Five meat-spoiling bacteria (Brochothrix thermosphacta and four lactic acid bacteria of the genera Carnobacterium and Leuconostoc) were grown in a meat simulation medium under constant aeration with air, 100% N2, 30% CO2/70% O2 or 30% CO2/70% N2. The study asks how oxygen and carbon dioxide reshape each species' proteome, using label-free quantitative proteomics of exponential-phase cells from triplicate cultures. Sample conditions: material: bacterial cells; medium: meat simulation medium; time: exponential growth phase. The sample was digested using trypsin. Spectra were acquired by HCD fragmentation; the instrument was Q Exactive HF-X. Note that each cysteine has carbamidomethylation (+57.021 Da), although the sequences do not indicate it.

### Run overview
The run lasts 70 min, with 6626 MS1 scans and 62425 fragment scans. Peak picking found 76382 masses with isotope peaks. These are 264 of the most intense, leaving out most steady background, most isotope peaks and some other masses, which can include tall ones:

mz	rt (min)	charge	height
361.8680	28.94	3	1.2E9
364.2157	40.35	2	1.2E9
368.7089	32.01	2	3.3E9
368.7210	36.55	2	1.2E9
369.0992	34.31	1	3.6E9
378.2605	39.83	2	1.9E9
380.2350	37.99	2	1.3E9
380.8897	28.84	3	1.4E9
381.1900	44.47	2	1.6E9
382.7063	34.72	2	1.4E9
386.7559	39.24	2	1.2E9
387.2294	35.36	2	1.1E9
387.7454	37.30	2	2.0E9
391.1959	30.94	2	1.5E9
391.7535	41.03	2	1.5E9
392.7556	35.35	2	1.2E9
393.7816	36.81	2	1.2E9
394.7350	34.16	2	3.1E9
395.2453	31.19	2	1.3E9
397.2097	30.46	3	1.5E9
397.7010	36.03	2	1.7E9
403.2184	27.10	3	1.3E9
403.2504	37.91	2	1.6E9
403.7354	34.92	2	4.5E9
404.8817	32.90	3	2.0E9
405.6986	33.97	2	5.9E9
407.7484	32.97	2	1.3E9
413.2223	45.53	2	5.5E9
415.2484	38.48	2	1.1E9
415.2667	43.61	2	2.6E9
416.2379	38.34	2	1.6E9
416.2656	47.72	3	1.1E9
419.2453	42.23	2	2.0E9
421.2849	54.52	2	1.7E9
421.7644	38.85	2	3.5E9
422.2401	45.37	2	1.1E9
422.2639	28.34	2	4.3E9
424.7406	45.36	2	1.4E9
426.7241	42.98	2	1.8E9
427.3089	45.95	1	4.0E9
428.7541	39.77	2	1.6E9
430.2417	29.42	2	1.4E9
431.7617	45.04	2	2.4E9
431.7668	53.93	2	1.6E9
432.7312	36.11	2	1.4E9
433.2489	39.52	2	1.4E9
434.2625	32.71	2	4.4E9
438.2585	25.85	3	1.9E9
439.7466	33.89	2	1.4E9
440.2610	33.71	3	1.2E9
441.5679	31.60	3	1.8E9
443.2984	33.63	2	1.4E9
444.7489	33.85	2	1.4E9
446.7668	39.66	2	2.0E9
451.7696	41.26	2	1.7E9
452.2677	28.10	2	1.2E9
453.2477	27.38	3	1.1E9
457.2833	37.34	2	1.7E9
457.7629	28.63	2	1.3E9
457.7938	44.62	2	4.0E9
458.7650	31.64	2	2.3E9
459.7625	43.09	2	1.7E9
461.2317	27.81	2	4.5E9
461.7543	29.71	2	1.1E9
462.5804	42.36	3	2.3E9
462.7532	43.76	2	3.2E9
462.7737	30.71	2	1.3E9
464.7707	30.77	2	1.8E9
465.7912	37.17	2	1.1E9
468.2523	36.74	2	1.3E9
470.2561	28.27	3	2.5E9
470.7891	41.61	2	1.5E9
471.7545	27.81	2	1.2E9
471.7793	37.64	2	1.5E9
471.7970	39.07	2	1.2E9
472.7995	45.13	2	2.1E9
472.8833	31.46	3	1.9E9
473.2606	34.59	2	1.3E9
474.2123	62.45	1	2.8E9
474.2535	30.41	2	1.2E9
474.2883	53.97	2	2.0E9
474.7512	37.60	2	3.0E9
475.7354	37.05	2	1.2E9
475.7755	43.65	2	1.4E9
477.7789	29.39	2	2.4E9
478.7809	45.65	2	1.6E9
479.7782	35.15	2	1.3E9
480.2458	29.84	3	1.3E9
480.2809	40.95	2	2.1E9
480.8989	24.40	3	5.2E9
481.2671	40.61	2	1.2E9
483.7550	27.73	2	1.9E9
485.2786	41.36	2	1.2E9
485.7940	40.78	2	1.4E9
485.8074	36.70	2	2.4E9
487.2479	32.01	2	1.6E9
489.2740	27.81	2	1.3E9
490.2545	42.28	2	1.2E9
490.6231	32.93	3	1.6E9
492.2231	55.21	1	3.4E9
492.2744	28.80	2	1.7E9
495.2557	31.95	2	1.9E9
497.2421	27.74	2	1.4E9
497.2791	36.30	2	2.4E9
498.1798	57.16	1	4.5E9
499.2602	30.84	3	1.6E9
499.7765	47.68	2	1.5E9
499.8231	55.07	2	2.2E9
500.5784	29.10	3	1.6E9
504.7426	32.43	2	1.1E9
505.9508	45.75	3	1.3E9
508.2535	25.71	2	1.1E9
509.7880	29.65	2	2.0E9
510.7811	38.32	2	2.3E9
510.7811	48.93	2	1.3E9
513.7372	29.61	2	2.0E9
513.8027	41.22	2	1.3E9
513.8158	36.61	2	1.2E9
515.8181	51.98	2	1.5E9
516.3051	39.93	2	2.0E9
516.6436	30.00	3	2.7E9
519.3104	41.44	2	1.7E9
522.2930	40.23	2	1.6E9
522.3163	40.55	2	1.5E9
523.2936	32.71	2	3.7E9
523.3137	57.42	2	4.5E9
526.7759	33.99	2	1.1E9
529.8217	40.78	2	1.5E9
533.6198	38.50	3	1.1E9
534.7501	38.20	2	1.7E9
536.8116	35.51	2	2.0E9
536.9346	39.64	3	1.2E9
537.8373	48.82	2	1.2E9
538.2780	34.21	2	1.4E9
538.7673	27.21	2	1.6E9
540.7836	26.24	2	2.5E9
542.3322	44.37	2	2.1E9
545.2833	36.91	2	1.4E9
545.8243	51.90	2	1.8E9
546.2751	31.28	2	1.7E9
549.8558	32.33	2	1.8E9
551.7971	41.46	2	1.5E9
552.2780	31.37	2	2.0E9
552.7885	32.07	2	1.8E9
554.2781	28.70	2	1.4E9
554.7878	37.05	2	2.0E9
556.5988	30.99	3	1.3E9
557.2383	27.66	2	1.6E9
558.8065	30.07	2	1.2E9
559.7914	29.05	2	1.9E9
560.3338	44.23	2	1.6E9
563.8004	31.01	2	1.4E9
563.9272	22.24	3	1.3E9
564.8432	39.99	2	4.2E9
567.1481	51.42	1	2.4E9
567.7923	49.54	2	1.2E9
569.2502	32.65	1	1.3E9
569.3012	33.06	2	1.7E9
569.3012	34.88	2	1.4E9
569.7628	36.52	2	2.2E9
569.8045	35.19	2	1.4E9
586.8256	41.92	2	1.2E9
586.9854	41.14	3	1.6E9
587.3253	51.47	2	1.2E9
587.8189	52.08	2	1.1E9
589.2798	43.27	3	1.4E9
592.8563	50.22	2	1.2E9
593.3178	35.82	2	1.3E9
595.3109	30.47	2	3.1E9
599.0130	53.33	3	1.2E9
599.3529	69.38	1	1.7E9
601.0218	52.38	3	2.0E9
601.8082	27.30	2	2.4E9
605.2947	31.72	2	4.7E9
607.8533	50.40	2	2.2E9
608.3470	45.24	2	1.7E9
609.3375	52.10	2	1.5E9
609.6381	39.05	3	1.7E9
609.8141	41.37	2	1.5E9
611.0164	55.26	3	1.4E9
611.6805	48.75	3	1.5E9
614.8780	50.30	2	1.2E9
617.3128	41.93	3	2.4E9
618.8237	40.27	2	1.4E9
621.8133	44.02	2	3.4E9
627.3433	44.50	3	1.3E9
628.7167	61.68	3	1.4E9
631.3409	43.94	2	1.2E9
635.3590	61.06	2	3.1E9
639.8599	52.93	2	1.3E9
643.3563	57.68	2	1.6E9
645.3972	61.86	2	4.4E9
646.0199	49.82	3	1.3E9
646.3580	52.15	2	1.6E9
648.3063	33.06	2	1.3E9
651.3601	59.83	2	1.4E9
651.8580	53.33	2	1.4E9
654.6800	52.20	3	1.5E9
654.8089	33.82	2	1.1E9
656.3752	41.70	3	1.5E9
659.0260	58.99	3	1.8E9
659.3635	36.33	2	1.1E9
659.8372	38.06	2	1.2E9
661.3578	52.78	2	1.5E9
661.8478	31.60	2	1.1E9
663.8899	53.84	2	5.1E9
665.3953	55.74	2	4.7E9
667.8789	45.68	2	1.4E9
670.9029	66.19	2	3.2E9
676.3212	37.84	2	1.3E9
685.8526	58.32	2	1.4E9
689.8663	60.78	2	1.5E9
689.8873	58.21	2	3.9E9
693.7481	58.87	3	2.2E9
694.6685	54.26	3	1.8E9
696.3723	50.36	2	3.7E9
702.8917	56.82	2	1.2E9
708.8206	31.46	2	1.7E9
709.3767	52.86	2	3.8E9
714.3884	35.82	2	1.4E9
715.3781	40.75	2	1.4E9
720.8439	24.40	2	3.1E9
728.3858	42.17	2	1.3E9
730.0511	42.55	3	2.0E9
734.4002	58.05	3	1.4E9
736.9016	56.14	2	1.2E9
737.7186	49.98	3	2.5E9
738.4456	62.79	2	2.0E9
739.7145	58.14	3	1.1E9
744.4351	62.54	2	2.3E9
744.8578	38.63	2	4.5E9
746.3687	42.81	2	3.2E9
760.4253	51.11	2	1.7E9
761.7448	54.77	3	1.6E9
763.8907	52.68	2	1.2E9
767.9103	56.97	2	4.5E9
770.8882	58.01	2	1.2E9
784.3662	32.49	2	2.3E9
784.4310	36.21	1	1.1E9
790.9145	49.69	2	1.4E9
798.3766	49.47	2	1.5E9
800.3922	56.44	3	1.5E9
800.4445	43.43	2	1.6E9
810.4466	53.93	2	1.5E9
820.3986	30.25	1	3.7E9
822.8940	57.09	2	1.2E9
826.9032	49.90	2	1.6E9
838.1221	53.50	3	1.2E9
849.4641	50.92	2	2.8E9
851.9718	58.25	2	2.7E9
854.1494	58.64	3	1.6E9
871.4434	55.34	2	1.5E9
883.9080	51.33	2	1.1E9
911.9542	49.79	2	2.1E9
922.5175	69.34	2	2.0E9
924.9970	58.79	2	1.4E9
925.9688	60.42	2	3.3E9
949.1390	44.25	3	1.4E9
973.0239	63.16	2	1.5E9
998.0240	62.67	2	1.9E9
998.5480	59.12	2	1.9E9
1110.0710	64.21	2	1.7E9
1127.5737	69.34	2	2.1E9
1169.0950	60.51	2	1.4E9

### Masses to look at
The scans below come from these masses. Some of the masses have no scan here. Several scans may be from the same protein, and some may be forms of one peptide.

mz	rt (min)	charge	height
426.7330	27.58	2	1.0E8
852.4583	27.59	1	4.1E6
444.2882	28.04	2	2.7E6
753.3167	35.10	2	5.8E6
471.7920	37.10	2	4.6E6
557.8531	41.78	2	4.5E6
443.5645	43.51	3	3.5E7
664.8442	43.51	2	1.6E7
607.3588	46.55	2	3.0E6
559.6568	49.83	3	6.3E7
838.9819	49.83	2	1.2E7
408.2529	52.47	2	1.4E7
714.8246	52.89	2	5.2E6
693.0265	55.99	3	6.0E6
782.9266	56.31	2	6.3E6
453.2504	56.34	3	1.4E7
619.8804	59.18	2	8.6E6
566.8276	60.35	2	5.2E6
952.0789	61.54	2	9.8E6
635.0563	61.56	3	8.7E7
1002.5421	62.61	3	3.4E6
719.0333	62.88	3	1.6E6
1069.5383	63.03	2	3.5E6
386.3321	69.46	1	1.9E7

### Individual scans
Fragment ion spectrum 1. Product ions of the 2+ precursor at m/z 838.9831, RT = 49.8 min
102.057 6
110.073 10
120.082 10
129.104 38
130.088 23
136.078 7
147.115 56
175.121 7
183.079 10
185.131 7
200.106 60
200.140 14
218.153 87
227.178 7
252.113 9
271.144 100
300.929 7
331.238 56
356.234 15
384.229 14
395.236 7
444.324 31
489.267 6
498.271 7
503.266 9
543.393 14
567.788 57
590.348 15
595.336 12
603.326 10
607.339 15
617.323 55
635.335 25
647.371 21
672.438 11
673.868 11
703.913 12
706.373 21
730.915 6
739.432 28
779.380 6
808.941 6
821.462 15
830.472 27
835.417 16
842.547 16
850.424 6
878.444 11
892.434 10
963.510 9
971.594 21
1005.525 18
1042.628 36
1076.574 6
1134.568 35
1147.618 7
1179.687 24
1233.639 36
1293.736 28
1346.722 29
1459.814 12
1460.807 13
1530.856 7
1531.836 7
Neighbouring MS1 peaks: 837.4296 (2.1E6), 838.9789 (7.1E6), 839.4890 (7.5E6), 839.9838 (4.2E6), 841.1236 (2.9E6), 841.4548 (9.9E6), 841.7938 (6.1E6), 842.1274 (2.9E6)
Suggested sequence: AQAINHAEGIEVLLAK
Posterior probability: 99%
From: MBL fold metallo-hydrolase (RAK27_07335, A0AAW9JXV8)
Peak labels: 147.115: y1, 218.153: y2, 331.238: y3, 444.324: y4, 543.393: y5, 672.438: y6, 842.547: y8, 971.594: y9, 1042.628: y10, 1179.687: y11, 590.348: y11++, 1293.736: y12, 647.371: y12++, 703.913: y13++, 739.432: y14++, 200.106: b2, 271.144: b3, 384.229: b4, 498.271: b5, 635.335: b6, 706.373: b7, 835.417: b8, 892.434: b9, 1005.525: b10, 503.266: b10++, 1134.568: b11, 567.788: b11++, 1233.639: b12, 617.323: b12++, 1346.722: b13, 673.868: b13++, 1459.814: b14, 1530.856: b15, 129.104: y1-H2O, 130.088: y1-NH3, 200.140: y2-H2O, 730.915: y14-NH3++, 183.079: b2-NH3, 356.234: a4, 607.339: a6, 830.472: p-NH3++, 185.131: internal AI, 227.178: internal LL, 252.113: internal NH, 102.057: imm. E, 110.073: imm. H, 1460.807: b14 isotope

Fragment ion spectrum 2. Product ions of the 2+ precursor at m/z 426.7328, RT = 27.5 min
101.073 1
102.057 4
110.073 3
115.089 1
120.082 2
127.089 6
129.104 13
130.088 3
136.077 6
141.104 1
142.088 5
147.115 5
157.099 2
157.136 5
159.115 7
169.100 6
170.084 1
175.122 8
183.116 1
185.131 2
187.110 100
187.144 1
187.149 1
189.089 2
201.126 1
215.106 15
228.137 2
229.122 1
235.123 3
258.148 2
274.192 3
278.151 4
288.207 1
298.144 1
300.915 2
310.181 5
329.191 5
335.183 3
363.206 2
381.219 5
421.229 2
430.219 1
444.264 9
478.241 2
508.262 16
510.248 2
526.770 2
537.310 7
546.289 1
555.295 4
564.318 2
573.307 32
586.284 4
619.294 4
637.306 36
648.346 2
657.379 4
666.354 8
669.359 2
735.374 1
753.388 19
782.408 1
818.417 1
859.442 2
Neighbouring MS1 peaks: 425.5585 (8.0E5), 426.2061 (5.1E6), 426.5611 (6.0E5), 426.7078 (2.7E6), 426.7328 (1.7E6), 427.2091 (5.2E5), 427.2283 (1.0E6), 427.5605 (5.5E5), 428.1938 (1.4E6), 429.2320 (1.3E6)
Suggested sequence: VSEGVAYK
Posterior probability: 99%
From: MBL fold metallo-hydrolase (RAK27_07335, A0AAW9JXV8)
Peak labels: 147.115: y1, 310.181: y2, 381.219: y3, 537.310: y5, 666.354: y6, 753.388: y7, 187.110: b2, 129.104: y1-H2O, 130.088: y1-NH3, 363.206: y3-H2O, 648.346: y6-H2O, 735.374: y7-H2O, 169.100: b2-H2O, 298.144: b3-H2O, 159.115: a2, 157.099: internal GV, 228.137: internal GVA, 102.057: imm. E, 136.077: imm. Y

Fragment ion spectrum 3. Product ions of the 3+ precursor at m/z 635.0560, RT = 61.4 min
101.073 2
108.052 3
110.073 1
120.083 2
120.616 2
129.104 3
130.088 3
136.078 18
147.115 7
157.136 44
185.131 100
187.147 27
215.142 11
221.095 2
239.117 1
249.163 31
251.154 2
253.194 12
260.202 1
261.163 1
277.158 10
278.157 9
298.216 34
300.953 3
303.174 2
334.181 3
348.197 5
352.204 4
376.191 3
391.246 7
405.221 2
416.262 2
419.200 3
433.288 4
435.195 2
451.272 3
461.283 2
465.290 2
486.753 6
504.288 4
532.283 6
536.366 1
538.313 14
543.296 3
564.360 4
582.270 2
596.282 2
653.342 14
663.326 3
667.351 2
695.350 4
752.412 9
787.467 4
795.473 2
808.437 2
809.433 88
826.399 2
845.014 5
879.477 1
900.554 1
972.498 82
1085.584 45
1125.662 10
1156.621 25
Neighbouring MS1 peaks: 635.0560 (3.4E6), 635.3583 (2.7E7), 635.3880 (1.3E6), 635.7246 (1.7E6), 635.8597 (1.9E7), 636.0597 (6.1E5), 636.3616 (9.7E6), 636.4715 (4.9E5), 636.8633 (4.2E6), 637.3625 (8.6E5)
Suggested sequence: TLVLTHLPQIGDLELLK
Posterior probability: 90%
From: MBL fold metallo-hydrolase (RAK27_07335, A0AAW9JXV8)
Peak labels: 147.115: y1, 260.202: y2, 187.147: y3++, 787.467: y7, 900.554: y8, 1125.662: y10, 795.473: y14++, 845.014: y15++, 215.142: b2, 129.104: y1-H2O, 130.088: y1-NH3, 101.073: imm. Q, 110.073: imm. H
Probably co-isolated: IALYGVDFLMK, 2+, precursor 635.36. Ions: 185.131: b2, 278.157: y2, 298.216: b3, 461.283: b4, 538.313: y4, 653.342: y5, 752.412: y6, 809.433: y7, 879.477: b8, 972.498: y8, 1085.584: y9, 1156.621: y10

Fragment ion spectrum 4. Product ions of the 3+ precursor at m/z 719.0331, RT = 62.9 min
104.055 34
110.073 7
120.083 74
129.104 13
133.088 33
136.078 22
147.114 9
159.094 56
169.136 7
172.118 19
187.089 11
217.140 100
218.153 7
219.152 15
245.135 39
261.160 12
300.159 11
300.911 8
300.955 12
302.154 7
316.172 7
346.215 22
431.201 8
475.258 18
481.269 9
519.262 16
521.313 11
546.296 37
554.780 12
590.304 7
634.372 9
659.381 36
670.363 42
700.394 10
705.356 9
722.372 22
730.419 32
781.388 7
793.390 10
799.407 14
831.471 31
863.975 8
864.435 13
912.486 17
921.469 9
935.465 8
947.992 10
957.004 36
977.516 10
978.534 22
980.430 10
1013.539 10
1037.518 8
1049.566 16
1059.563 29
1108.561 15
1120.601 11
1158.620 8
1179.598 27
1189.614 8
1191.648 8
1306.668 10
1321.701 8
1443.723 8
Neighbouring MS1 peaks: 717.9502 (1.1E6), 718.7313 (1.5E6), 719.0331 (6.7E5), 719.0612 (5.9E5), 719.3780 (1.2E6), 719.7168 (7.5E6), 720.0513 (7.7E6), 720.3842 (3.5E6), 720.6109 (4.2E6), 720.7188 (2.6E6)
Suggested sequence: SGWGGFELYVFLEPTSTHK
Posterior probability: 90%
From: DUF2829 domain-containing protein (RAK27_14915, A0AAW9JTU2)
Peak labels: 147.114: y1, 670.363: y6, 799.407: y7, 912.486: y8, 1059.563: y9, 1158.620: y10, 1321.701: y11, 129.104: y1-H2O, 781.388: y7-H2O, 110.073: imm. H, 120.083: imm. F, 136.078: imm. Y, 159.094: imm. W
Probably co-isolated: MLADIAVHDAAAFTALAEQAK, 3+, precursor 719.72. Ions: 218.153: y2, 245.135: b2, 316.172: b3, 346.215: y3, 431.201: b4, 475.258: y4, 546.296: y5, 659.381: y6, 730.419: y7, 831.471: y8, 978.534: y9, 1037.518: b10, 1108.561: b11, 1179.598: b12, 1191.648: y12

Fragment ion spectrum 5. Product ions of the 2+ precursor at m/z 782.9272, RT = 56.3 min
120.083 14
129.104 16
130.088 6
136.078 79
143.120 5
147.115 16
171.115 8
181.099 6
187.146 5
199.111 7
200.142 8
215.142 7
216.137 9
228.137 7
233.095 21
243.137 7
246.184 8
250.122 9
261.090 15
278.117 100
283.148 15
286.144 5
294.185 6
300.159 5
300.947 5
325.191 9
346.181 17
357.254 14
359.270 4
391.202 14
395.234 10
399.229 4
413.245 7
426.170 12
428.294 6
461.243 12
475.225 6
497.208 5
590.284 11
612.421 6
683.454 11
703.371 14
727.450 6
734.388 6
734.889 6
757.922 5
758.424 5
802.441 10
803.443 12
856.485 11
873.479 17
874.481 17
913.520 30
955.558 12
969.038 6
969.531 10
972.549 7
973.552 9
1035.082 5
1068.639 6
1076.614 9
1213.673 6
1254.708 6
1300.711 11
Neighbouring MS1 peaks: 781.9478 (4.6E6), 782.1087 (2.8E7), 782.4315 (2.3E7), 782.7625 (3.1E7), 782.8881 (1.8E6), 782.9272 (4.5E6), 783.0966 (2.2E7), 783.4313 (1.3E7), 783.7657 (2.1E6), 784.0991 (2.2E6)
Suggested sequence: FYDALVEAEVAPLK
Posterior probability: 99%
From: Methylenetetrahydrofolate--tRNA-(uracil-5-)-methyltransferase TrmFO (trmFO, A0AAW9K9R8)
Peak labels: 147.115: y1, 357.254: y3, 428.294: y4, 727.450: y7, 856.485: y8, 955.558: y9, 1068.639: y10, 1254.708: y12, 426.170: b3, 497.208: b4, 129.104: y1-H2O, 130.088: y1-NH3, 283.148: a2, 300.159: internal DAL, 399.229: internal DALV, 413.245: internal ALVE, 120.083: imm. F, 136.078: imm. Y
Probably co-isolated: YNIEPTITISHYETPLNLVK, 3+, precursor 782.43. Ions: 246.184: y2, 278.117: b2, 359.270: y3, 391.202: b3, 683.454: y6, 1076.614: y9, 1213.673: y10, 1300.711: y11

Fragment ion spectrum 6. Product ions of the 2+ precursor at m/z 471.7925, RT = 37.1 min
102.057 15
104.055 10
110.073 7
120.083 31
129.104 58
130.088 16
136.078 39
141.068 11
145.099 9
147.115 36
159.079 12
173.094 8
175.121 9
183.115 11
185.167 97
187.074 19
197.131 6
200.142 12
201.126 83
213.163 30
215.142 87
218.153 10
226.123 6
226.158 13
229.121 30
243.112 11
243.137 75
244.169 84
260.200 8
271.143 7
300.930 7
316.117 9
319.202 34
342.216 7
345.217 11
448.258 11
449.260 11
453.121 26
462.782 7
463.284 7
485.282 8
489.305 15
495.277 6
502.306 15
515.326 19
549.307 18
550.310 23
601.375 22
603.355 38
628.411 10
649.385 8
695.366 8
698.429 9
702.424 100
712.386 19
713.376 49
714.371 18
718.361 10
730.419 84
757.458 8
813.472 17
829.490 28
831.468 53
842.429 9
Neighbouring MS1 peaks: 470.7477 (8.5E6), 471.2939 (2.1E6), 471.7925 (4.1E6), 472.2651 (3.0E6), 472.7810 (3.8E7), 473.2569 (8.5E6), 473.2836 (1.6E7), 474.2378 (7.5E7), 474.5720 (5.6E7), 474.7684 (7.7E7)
Suggested sequence: IVEVNQLK
Posterior probability: 99%
From: ABC transporter ATP-binding protein (RAK27_15775, A0AAW9K2M1)
Peak labels: 147.115: y1, 260.200: y2, 502.306: y4, 601.375: y5, 730.419: y6, 829.490: y7, 213.163: b2, 129.104: y1-H2O, 130.088: y1-NH3, 485.282: y4-NH3, 185.167: a2, 462.782: p-H2O++, 102.057: imm. E, 463.284: p-H2O++ isotope
Probably co-isolated: ADELGITPK, 2+, precursor 472.27. Ions: 187.074: b2, 244.169: y2, 316.117: b3, 345.217: y3, 515.326: y5, 628.411: y6, 757.458: y7

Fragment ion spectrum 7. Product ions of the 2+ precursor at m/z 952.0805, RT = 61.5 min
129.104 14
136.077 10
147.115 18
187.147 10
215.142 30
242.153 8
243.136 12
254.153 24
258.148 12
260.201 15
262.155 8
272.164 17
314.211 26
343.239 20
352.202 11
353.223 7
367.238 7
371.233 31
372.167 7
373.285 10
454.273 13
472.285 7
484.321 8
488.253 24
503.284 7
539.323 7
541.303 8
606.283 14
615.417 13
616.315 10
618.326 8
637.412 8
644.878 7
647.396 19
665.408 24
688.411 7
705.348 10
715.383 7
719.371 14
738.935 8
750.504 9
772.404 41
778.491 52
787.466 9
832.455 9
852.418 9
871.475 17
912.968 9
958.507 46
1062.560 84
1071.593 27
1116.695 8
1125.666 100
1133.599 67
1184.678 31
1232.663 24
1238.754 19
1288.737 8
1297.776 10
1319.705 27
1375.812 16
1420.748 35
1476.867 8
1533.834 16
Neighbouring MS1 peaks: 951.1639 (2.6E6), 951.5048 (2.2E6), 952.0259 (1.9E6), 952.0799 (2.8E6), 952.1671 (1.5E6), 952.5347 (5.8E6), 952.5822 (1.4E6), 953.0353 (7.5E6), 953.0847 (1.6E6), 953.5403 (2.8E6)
Same neutral mass as scan 3, in a different charge state and at about the same time. Shared peaks include that scan's b2, y1, y2, y7 and y10.
Suggested sequence: TLVLTHLPQIGDLELLK
Posterior probability: 99%
From: MBL fold metallo-hydrolase (RAK27_07335, A0AAW9JXV8)
Peak labels: 147.115: y1, 260.201: y2, 373.285: y3, 615.417: y5, 787.466: y7, 1125.666: y10, 1238.754: y11, 1375.812: y12, 688.411: y12++, 1476.867: y13, 738.935: y13++, 215.142: b2, 314.211: b3, 665.408: b6, 778.491: b7, 1116.695: b10, 1288.737: b12, 644.878: b12++, 129.104: y1-H2O, 484.321: y4-H2O, 647.396: b6-H2O, 187.147: a2, 637.412: a6, 352.202: internal LTH

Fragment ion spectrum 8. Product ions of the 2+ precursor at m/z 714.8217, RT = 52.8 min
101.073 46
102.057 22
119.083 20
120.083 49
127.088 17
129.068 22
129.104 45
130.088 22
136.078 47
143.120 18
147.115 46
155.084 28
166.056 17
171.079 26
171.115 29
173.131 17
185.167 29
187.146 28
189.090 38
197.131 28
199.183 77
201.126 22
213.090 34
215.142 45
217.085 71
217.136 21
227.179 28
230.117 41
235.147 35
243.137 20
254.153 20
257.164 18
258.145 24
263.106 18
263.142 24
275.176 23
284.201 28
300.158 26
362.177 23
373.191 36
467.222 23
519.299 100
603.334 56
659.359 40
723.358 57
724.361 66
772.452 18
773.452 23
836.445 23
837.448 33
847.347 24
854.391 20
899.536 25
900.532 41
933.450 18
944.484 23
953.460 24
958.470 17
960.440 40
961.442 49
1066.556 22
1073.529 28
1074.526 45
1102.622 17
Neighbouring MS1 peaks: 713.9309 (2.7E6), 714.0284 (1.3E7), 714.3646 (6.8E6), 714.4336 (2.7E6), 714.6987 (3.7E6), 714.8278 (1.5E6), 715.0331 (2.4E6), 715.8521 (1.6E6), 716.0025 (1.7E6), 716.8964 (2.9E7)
Suggested sequence: none found

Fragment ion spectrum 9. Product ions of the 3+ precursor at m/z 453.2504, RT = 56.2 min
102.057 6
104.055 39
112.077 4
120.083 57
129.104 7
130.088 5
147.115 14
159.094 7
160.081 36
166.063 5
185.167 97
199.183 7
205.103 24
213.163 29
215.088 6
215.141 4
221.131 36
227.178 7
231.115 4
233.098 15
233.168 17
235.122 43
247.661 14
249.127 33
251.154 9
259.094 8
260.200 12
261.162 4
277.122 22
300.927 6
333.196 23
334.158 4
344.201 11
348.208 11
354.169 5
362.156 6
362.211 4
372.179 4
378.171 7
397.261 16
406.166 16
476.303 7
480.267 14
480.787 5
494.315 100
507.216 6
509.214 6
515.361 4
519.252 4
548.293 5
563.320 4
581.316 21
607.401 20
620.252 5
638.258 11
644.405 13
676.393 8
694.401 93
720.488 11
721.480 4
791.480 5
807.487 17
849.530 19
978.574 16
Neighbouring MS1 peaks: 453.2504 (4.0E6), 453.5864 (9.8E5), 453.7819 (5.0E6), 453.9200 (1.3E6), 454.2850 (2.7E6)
Suggested sequence: MTFEEILPHLK
Posterior probability: 99%
From: DUF2829 domain-containing protein (RAK27_14915, A0AAW9JTU2)
Peak labels: 147.115: y1, 260.200: y2, 397.261: y3, 494.315: y4, 247.661: y4++, 607.401: y5, 720.488: y6, 849.530: y7, 978.574: y8, 563.320: y9++, 233.098: b2, 509.214: b4, 638.258: b5, 129.104: y1-H2O, 130.088: y1-NH3, 476.303: y4-H2O, 480.787: y8-H2O++, 215.088: b2-H2O, 362.156: b3-H2O, 620.252: b5-H2O, 205.103: a2, 348.208: internal LPH, 354.169: internal EEI-H2O, 372.179: internal EEI, 378.171: internal TFE, 406.166: internal FEE, 507.216: internal TFEE, 519.252: internal FEEI, 102.057: imm. E, 104.055: imm. M, 120.083: imm. F

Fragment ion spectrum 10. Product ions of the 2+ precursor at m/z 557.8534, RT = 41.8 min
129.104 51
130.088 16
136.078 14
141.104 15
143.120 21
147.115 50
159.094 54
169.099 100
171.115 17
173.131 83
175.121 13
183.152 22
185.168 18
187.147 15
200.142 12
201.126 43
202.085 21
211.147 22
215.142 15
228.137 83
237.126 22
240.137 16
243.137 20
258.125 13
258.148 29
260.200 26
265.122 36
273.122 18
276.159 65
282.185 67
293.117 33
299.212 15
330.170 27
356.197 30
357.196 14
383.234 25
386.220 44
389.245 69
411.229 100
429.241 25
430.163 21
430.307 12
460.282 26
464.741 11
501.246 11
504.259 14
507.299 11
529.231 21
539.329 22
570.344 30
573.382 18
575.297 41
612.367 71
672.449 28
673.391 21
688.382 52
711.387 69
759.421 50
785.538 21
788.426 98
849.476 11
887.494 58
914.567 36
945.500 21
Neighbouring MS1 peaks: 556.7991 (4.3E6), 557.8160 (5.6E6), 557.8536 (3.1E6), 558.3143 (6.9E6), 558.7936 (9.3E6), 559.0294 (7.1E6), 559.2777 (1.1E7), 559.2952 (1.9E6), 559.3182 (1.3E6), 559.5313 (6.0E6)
Suggested sequence: SLEIVANLKK
Posterior probability: 90%
From: Methylenetetrahydrofolate--tRNA-(uracil-5-)-methyltransferase TrmFO (trmFO, A0AAW9K9R8)
Peak labels: 147.115: y1, 573.382: y5, 672.449: y6, 785.538: y7, 201.126: b2, 330.170: b3, 129.104: y1-H2O, 130.088: y1-NH3, 173.131: a2
Probably co-isolated: GGLVDNEAVLK, 2+, precursor 557.82. Ions: 228.137: b3, 260.200: y2, 430.307: y4, 788.426: y7, 887.494: y8

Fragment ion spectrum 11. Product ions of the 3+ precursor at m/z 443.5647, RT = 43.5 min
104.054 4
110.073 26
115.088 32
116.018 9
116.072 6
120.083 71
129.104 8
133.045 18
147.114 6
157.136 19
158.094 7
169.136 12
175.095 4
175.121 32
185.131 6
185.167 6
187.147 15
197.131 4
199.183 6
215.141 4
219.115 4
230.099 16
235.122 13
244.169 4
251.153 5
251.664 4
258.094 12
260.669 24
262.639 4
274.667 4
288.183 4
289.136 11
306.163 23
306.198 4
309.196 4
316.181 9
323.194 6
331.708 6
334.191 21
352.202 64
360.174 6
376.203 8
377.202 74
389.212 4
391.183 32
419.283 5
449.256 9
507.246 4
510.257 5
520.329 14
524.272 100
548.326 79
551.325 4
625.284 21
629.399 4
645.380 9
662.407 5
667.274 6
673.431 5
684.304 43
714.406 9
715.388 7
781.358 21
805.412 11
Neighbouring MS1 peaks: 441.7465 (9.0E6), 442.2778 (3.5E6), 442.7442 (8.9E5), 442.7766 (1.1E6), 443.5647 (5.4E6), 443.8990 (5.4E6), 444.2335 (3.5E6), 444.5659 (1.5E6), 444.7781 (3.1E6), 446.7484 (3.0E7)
Suggested sequence: TLHPVPCFAMR
Posterior probability: 99%
From: MBL fold metallo-hydrolase (RAK27_07335, A0AAW9JXV8)
Peak labels: 175.121: y1, 306.163: y2, 377.202: y3, 524.272: y4, 262.639: y4++, 684.304: y5, 781.358: y6, 391.183: y6++, 215.141: b2, 352.202: b3, 449.256: b4, 548.326: b5, 274.667: b5++, 645.380: b6, 323.194: b6++, 805.412: b7, 158.094: y1-NH3, 289.136: y2-NH3, 360.174: y3-NH3, 507.246: y4-NH3, 667.274: y5-NH3, 197.131: b2-H2O, 334.191: b3-H2O, 187.147: a2, 520.329: a5, 219.115: internal FA, 230.099: internal PC-CO, 235.122: internal HP, 251.153: internal LH, 258.094: internal PC, 104.054: imm. M, 110.073: imm. H, 120.083: imm. F, 133.045: imm. C(cam)

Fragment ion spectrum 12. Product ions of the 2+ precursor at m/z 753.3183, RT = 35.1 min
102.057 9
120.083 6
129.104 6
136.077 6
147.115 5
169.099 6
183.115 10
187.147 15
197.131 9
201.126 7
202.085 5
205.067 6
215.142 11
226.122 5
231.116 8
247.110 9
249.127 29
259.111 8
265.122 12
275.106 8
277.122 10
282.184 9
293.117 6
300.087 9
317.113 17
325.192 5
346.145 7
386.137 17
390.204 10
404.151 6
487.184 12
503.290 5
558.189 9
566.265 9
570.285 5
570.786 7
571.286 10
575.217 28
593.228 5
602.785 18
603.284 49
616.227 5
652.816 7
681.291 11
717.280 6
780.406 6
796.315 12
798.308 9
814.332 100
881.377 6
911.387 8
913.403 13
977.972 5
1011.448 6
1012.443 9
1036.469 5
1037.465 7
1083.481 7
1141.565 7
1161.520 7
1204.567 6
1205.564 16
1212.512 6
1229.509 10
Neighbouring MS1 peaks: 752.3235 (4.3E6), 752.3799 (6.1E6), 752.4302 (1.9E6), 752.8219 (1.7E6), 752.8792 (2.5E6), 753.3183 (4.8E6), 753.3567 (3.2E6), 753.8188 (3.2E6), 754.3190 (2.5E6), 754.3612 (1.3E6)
Suggested sequence: no peptide assigned

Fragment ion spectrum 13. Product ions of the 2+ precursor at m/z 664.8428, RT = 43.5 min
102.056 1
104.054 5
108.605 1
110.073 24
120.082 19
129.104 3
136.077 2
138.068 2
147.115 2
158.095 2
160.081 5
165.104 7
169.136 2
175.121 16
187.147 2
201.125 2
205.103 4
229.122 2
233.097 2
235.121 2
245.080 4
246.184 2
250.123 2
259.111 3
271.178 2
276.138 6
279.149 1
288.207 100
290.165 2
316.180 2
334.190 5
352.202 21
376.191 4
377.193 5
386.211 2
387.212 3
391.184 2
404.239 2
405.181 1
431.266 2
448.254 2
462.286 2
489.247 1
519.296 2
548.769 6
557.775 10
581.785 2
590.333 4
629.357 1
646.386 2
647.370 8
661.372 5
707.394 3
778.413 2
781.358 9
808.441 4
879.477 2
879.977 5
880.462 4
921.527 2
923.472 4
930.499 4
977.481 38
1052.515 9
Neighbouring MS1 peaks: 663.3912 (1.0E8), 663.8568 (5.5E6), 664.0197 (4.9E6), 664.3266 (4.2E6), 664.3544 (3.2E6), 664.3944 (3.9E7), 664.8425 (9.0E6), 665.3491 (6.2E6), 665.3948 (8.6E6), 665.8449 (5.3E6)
The same neutral mass as scan 11, at another charge and at about the same time. The peaks in common include that scan's b3, y1, y6 and y6++.
Suggested sequence: TLHPVPCFAMR
Posterior probability: 99%
From: MBL fold metallo-hydrolase (RAK27_07335, A0AAW9JXV8)
Peak labels: 175.121: y1, 781.358: y6, 391.184: y6++, 977.481: y8, 489.247: y8++, 557.775: y9++, 352.202: b3, 158.095: y1-NH3, 334.190: b3-H2O, 187.147: a2, 104.054: imm. M, 110.073: imm. H, 120.082: imm. F
Probably co-isolated: FQEDFAAAATTR, 2+, precursor 664.32. Ions: 276.138: b2, 405.181: b3, 448.254: y4, 519.296: y5, 590.333: y6, 661.372: y7, 808.441: y8, 923.472: y9, 1052.515: y10

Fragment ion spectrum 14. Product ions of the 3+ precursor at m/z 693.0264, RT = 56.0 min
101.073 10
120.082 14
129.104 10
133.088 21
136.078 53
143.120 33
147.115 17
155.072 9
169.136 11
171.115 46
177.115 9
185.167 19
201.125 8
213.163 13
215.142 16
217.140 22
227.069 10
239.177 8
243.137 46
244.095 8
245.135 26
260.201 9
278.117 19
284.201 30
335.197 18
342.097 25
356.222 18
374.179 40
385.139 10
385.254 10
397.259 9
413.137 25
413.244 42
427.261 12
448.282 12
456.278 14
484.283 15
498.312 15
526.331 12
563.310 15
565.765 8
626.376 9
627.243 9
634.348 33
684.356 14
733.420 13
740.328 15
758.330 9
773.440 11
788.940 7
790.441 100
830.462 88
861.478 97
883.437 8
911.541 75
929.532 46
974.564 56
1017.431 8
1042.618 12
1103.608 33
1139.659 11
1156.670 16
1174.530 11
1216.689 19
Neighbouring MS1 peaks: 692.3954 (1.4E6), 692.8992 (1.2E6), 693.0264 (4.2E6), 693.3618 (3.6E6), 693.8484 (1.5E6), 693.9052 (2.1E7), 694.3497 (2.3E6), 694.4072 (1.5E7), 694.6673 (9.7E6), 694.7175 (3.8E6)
Suggested sequence: QDDAAGSLYNLVGFQTHLK
Posterior probability: 99%
From: Methylenetetrahydrofolate--tRNA-(uracil-5-)-methyltransferase TrmFO (trmFO, A0AAW9K9R8)
Peak labels: 147.115: y1, 260.201: y2, 397.259: y3, 498.312: y4, 626.376: y5, 773.440: y6, 830.462: y7, 929.532: y8, 1042.618: y9, 1156.670: y10, 788.940: y14++, 244.095: b2, 129.104: y1-H2O, 227.069: b2-NH3, 342.097: b3-NH3, 413.137: b4-NH3, 627.243: b7-H2O, 740.328: b8-H2O, 1017.431: b10-H2O, 101.073: a1, 120.082: imm. F, 136.078: imm. Y
Probably co-isolated: AVLELAGVADITSK, 2+, precursor 693.91. Ions: 171.115: b2, 284.201: b3, 335.197: y3, 413.244: b4, 448.282: y4, 526.331: b5, 563.310: y5, 634.348: y6, 733.420: y7, 790.441: y8, 861.478: y9, 974.564: y10, 1103.608: y11, 1216.689: y12

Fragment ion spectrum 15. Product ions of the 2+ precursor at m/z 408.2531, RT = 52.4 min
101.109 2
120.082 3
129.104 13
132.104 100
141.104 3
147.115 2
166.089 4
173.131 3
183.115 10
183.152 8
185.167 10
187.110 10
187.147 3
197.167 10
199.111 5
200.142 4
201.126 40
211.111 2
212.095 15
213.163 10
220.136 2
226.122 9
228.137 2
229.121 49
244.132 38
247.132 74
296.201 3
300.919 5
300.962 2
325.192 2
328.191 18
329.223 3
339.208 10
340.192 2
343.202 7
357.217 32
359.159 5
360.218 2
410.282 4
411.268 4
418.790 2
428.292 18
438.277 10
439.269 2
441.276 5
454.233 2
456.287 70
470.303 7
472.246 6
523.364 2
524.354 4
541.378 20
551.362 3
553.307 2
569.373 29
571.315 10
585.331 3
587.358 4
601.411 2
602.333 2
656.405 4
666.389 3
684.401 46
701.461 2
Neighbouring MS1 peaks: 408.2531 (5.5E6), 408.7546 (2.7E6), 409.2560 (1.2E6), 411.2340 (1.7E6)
Suggested sequence: KDLVIDL
Posterior probability: 99%
From: MBL fold metallo-hydrolase (RAK27_07335, A0AAW9JXV8)
Peak labels: 132.104: y1, 247.132: y2, 360.218: y3, 244.132: b2, 357.217: b3, 456.287: b4, 569.373: b5, 684.401: b6, 229.121: y2-H2O, 441.276: y4-H2O, 226.122: b2-H2O, 339.208: b3-H2O, 340.192: b3-NH3, 438.277: b4-H2O, 220.136: b4-NH3++, 551.362: b5-H2O, 666.389: b6-H2O, 101.109: a1, 329.223: a3, 428.292: a4, 541.378: a5, 656.405: a6, 185.167: internal LV-CO, 213.163: internal LV, 328.191: internal DLV

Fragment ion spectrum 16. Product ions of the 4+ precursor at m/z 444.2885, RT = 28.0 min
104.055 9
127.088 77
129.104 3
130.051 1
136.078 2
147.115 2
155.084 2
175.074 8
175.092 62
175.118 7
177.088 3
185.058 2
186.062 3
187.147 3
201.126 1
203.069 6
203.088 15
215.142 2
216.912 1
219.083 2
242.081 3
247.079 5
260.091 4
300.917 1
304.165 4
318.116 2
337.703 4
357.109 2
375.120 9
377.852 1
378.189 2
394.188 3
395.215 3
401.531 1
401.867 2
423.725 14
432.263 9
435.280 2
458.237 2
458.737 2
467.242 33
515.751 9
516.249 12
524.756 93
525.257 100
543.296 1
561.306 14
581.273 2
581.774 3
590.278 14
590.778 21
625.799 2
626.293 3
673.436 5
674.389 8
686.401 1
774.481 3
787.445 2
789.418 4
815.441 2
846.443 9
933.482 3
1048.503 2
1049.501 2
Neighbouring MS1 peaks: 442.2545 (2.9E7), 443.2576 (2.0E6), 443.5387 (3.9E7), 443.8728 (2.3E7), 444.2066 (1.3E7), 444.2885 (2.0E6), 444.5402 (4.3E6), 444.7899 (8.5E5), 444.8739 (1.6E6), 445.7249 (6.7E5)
Suggested sequence: no confident match

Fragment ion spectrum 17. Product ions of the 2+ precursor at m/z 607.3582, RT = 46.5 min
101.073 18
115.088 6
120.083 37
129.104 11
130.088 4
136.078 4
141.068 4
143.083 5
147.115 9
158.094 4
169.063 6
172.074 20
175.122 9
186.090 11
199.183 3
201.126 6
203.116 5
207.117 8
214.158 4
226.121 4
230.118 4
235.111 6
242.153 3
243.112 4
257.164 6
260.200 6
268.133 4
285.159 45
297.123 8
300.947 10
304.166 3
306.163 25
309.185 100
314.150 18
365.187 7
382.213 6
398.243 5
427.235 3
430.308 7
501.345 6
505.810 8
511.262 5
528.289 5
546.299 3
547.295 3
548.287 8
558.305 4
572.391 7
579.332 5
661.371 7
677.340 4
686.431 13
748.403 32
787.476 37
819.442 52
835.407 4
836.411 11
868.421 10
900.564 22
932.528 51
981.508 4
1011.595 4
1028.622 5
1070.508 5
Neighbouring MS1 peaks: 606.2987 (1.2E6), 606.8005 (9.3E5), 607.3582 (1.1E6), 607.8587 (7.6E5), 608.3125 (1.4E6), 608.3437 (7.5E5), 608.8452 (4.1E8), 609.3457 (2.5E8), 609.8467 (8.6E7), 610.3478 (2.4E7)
Suggested sequence: ANQLTNAAGLLK
Posterior probability: 99%
From: Methylenetetrahydrofolate--tRNA-(uracil-5-)-methyltransferase TrmFO (trmFO, A0AAW9K9R8)
Peak labels: 147.115: y1, 260.200: y2, 430.308: y4, 501.345: y5, 686.431: y7, 787.476: y8, 900.564: y9, 1028.622: y10, 186.090: b2, 314.150: b3, 427.235: b4, 528.289: b5, 129.104: y1-H2O, 130.088: y1-NH3, 1011.595: y10-NH3, 505.810: y10-H2O++, 169.063: b2-NH3, 297.123: b3-NH3, 511.262: b5-NH3, 158.094: a2, 242.153: internal AGL, 101.073: imm. Q

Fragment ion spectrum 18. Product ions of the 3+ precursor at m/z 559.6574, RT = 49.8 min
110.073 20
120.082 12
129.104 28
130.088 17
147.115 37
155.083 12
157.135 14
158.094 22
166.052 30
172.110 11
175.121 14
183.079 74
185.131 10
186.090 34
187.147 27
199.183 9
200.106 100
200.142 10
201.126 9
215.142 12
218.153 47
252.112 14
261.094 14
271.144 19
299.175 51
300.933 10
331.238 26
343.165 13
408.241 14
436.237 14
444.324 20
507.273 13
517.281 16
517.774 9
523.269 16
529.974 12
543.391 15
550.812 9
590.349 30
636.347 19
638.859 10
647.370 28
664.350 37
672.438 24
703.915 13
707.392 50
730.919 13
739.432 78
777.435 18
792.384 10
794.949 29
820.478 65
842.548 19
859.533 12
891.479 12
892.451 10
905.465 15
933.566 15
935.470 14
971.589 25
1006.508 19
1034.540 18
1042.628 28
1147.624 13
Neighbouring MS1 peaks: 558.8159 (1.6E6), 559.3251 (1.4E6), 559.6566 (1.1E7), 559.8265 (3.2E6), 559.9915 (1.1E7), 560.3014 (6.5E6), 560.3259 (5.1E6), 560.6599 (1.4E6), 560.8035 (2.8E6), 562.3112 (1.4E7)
The same neutral mass as scan 1, in a different charge state and at about the same time. Shared peaks include scan 1's y6, y8, y9, y10, y11++, y12++, y13++ and y14++.
Suggested sequence: AQAINHAEGIEVLLAK
Posterior probability: 99%
From: MBL fold metallo-hydrolase (RAK27_07335, A0AAW9JXV8)
Peak labels: 147.115: y1, 218.153: y2, 331.238: y3, 444.324: y4, 543.391: y5, 672.438: y6, 842.548: y8, 971.589: y9, 1042.628: y10, 590.349: y11++, 647.370: y12++, 703.915: y13++, 739.432: y14++, 200.106: b2, 271.144: b3, 129.104: y1-H2O, 130.088: y1-NH3, 200.142: y2-H2O, 201.126: y2-NH3, 638.859: y12-NH3++, 730.919: y14-NH3++, 794.949: y15-NH3++, 183.079: b2-NH3, 172.110: a2, 157.135: internal AI-CO, 185.131: internal AI, 252.112: internal NH, 299.175: internal AIN, 436.237: internal AINH, 110.073: imm. H

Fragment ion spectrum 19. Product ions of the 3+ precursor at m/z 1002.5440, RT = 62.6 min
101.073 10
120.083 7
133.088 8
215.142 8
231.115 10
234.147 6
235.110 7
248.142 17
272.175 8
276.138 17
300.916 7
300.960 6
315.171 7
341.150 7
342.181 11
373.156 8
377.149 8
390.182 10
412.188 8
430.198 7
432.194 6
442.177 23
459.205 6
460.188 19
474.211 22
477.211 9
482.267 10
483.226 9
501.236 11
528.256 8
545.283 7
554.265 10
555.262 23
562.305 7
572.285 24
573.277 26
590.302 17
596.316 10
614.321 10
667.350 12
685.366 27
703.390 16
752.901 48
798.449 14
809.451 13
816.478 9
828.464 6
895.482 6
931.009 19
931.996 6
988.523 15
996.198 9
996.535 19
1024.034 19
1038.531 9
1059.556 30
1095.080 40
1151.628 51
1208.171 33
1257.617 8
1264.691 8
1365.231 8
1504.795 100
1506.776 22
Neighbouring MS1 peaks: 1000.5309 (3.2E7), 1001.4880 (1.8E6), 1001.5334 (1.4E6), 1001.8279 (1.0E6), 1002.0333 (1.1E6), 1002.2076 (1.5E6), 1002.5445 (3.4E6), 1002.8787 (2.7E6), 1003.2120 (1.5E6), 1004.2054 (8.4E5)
Suggested sequence: QFNSLIIAAADATAIPAGGALAVDRDTFSK via the M+1 peak
Posterior probability: 99%
From: Methylenetetrahydrofolate--tRNA-(uracil-5-)-methyltransferase TrmFO (trmFO, A0AAW9K9R8)
Peak labels: 234.147: y2, 482.267: y4, 1038.531: y9, 1151.628: y10, 1504.795: y15, 752.901: y15++, 809.451: y16++, 895.482: y18++, 931.009: y19++, 988.523: y20++, 1024.034: y21++, 1059.556: y22++, 1095.080: y23++, 1208.171: y25++, 1264.691: y26++, 1365.231: y28++, 276.138: b2, 390.182: b3, 477.211: b4, 590.302: b5, 703.390: b6, 816.478: b7, 373.156: b3-NH3, 459.205: b4-H2O, 460.188: b4-NH3, 572.285: b5-H2O, 573.277: b5-NH3, 685.366: b6-H2O, 798.449: b7-H2O, 101.073: a1, 248.142: a2, 562.305: a5, 996.198: p-H2O+++, 996.535: p-NH3+++, 235.110: internal FS, 315.171: internal NSL, 120.083: imm. F

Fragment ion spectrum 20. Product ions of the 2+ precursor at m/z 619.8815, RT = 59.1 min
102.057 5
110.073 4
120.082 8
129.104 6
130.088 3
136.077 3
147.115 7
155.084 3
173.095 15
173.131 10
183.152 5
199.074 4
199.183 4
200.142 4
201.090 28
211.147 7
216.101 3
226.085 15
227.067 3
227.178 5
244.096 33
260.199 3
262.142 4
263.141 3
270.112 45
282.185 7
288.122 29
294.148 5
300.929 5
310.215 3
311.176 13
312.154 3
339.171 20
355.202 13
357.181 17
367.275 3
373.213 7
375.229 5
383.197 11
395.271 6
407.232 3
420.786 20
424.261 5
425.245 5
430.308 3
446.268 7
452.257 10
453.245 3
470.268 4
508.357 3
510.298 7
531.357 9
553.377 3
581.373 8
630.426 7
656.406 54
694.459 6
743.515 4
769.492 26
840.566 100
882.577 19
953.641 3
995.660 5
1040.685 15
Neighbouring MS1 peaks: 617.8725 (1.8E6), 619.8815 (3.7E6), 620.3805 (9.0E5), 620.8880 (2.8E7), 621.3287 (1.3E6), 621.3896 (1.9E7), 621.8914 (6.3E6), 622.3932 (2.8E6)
Suggested sequence: ENILLPLALDK
Posterior probability: 99%
From: ABC transporter ATP-binding protein (RAK27_15775, A0AAW9K2M1)
Peak labels: 147.115: y1, 262.142: y2, 375.229: y3, 446.268: y4, 656.406: y6, 769.492: y7, 882.577: y8, 995.660: y9, 244.096: b2, 357.181: b3, 470.268: b4, 129.104: y1-H2O, 130.088: y1-NH3, 226.085: b2-H2O, 227.067: b2-NH3, 339.171: b3-H2O, 452.257: b4-H2O, 102.057: a1, 216.101: a2, 282.185: internal PLA, 395.271: internal LPLA, 510.298: internal PLALD

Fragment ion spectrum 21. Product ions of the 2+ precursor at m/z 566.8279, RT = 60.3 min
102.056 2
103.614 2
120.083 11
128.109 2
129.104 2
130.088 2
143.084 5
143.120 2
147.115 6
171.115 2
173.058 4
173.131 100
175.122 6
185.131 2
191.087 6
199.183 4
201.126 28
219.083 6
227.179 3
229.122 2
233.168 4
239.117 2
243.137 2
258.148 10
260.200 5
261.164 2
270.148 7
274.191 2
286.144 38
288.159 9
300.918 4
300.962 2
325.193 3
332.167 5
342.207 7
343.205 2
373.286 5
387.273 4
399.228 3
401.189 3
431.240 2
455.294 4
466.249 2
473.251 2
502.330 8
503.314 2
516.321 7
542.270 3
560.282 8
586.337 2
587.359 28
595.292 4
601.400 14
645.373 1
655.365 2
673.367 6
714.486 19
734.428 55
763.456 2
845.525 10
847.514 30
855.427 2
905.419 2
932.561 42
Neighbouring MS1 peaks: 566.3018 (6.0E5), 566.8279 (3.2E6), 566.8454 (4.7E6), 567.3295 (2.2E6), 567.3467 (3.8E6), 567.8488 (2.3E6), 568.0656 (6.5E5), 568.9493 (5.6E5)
Suggested sequence: DGLLFAEIVR
Posterior probability: 99%
From: ABC transporter ATP-binding protein (RAK27_15775, A0AAW9K2M1)
Peak labels: 175.122: y1, 274.191: y2, 387.273: y3, 516.321: y4, 587.359: y5, 734.428: y6, 847.514: y7, 173.058: b2, 286.144: b3, 399.228: b4, 258.148: a3, 342.207: internal EIV, 102.056: imm. E, 120.083: imm. F

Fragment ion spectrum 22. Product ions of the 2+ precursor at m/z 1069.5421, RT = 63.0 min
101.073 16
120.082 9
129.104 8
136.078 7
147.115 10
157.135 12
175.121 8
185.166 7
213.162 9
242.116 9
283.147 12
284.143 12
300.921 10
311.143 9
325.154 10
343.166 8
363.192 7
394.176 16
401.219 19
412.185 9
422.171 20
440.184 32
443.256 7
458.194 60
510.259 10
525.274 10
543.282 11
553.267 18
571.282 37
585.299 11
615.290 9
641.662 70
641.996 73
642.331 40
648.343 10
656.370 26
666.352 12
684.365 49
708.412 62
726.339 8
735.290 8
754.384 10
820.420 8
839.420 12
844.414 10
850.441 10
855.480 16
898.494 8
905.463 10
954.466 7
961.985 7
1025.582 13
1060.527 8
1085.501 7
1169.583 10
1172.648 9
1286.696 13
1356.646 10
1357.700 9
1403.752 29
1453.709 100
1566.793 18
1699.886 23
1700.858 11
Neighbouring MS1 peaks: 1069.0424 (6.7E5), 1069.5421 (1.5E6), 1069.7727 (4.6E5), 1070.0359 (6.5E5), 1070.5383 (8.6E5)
Suggested sequence: YFQPMNANFGLFPPLPER
Posterior probability: 99%
From: Methylenetetrahydrofolate--tRNA-(uracil-5-)-methyltransferase TrmFO (trmFO, A0AAW9K9R8)
Peak labels: 175.121: y1, 401.219: y3, 708.412: y6, 855.480: y7, 1025.582: y9, 1172.648: y10, 1286.696: y11, 1699.886: y15, 850.441: y15++, 311.143: b2, 905.463: y16-H2O++, 422.171: b3-NH3, 283.147: a2, 1060.527: p-H2O++, 101.073: imm. Q, 120.082: imm. F, 136.078: imm. Y

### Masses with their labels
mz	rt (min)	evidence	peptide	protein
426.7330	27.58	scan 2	VSEGVAYK	MBL fold metallo-hydrolase (A0AAW9JXV8)
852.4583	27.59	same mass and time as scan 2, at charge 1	VSEGVAYK	MBL fold metallo-hydrolase (A0AAW9JXV8)
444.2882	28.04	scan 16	unassigned	-
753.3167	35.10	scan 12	unassigned	-
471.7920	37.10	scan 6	IVEVNQLK	ABC transporter ATP-binding protein (A0AAW9K2M1)
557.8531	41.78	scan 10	SLEIVANLKK	trmFO
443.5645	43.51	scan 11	TLHPVPCFAMR	MBL fold metallo-hydrolase (A0AAW9JXV8)
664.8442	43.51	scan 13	TLHPVPCFAMR	MBL fold metallo-hydrolase (A0AAW9JXV8)
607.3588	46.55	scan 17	ANQLTNAAGLLK	trmFO
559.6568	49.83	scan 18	AQAINHAEGIEVLLAK	MBL fold metallo-hydrolase (A0AAW9JXV8)
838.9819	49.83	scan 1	AQAINHAEGIEVLLAK	MBL fold metallo-hydrolase (A0AAW9JXV8)
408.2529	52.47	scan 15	KDLVIDL	MBL fold metallo-hydrolase (A0AAW9JXV8)
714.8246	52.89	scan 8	unassigned	-
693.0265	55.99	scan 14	QDDAAGSLYNLVGFQTHLK	trmFO
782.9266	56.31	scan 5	FYDALVEAEVAPLK	trmFO
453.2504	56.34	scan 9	MTFEEILPHLK	DUF2829 domain-containing protein (A0AAW9JTU2)
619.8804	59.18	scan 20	ENILLPLALDK	ABC transporter ATP-binding protein (A0AAW9K2M1)
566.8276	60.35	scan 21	DGLLFAEIVR	ABC transporter ATP-binding protein (A0AAW9K2M1)
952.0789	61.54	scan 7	TLVLTHLPQIGDLELLK	MBL fold metallo-hydrolase (A0AAW9JXV8)
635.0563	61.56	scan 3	TLVLTHLPQIGDLELLK	MBL fold metallo-hydrolase (A0AAW9JXV8)
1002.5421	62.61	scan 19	QFNSLIIAAADATAIPAGGALAVDRDTFSK via the M+1 peak	trmFO
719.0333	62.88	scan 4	SGWGGFELYVFLEPTSTHK	DUF2829 domain-containing protein (A0AAW9JTU2)
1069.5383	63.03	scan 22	YFQPMNANFGLFPPLPER	trmFO
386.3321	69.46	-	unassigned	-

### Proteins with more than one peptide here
- Scans 1, 2, 3, 7, 11, 13, 15 and 18: 5 peptides of MBL fold metallo-hydrolase (RAK27_07335, A0AAW9JXV8). These scans cover residues 110-117, 134-144 and 209-248 of its 248 residues.
- Scans 4 and 9: 2 peptides of DUF2829 domain-containing protein (RAK27_14915, A0AAW9JTU2). These scans cover residues 1-11 and 19-37 of its 73 residues.
- Scans 5, 10, 14, 17, 19 and 22: 6 peptides of Methylenetetrahydrofolate--tRNA-(uracil-5-)-methyltransferase TrmFO (trmFO, A0AAW9K9R8). These scans cover residues 60-71, 76-105, 203-216, 268-286, 393-410 and 425-434 of its 439 residues.
- Scans 6, 20 and 21: 3 peptides of ABC transporter ATP-binding protein (RAK27_15775, A0AAW9K2M1). These scans cover residues 4-11, 105-115 and 219-228 of its 255 residues.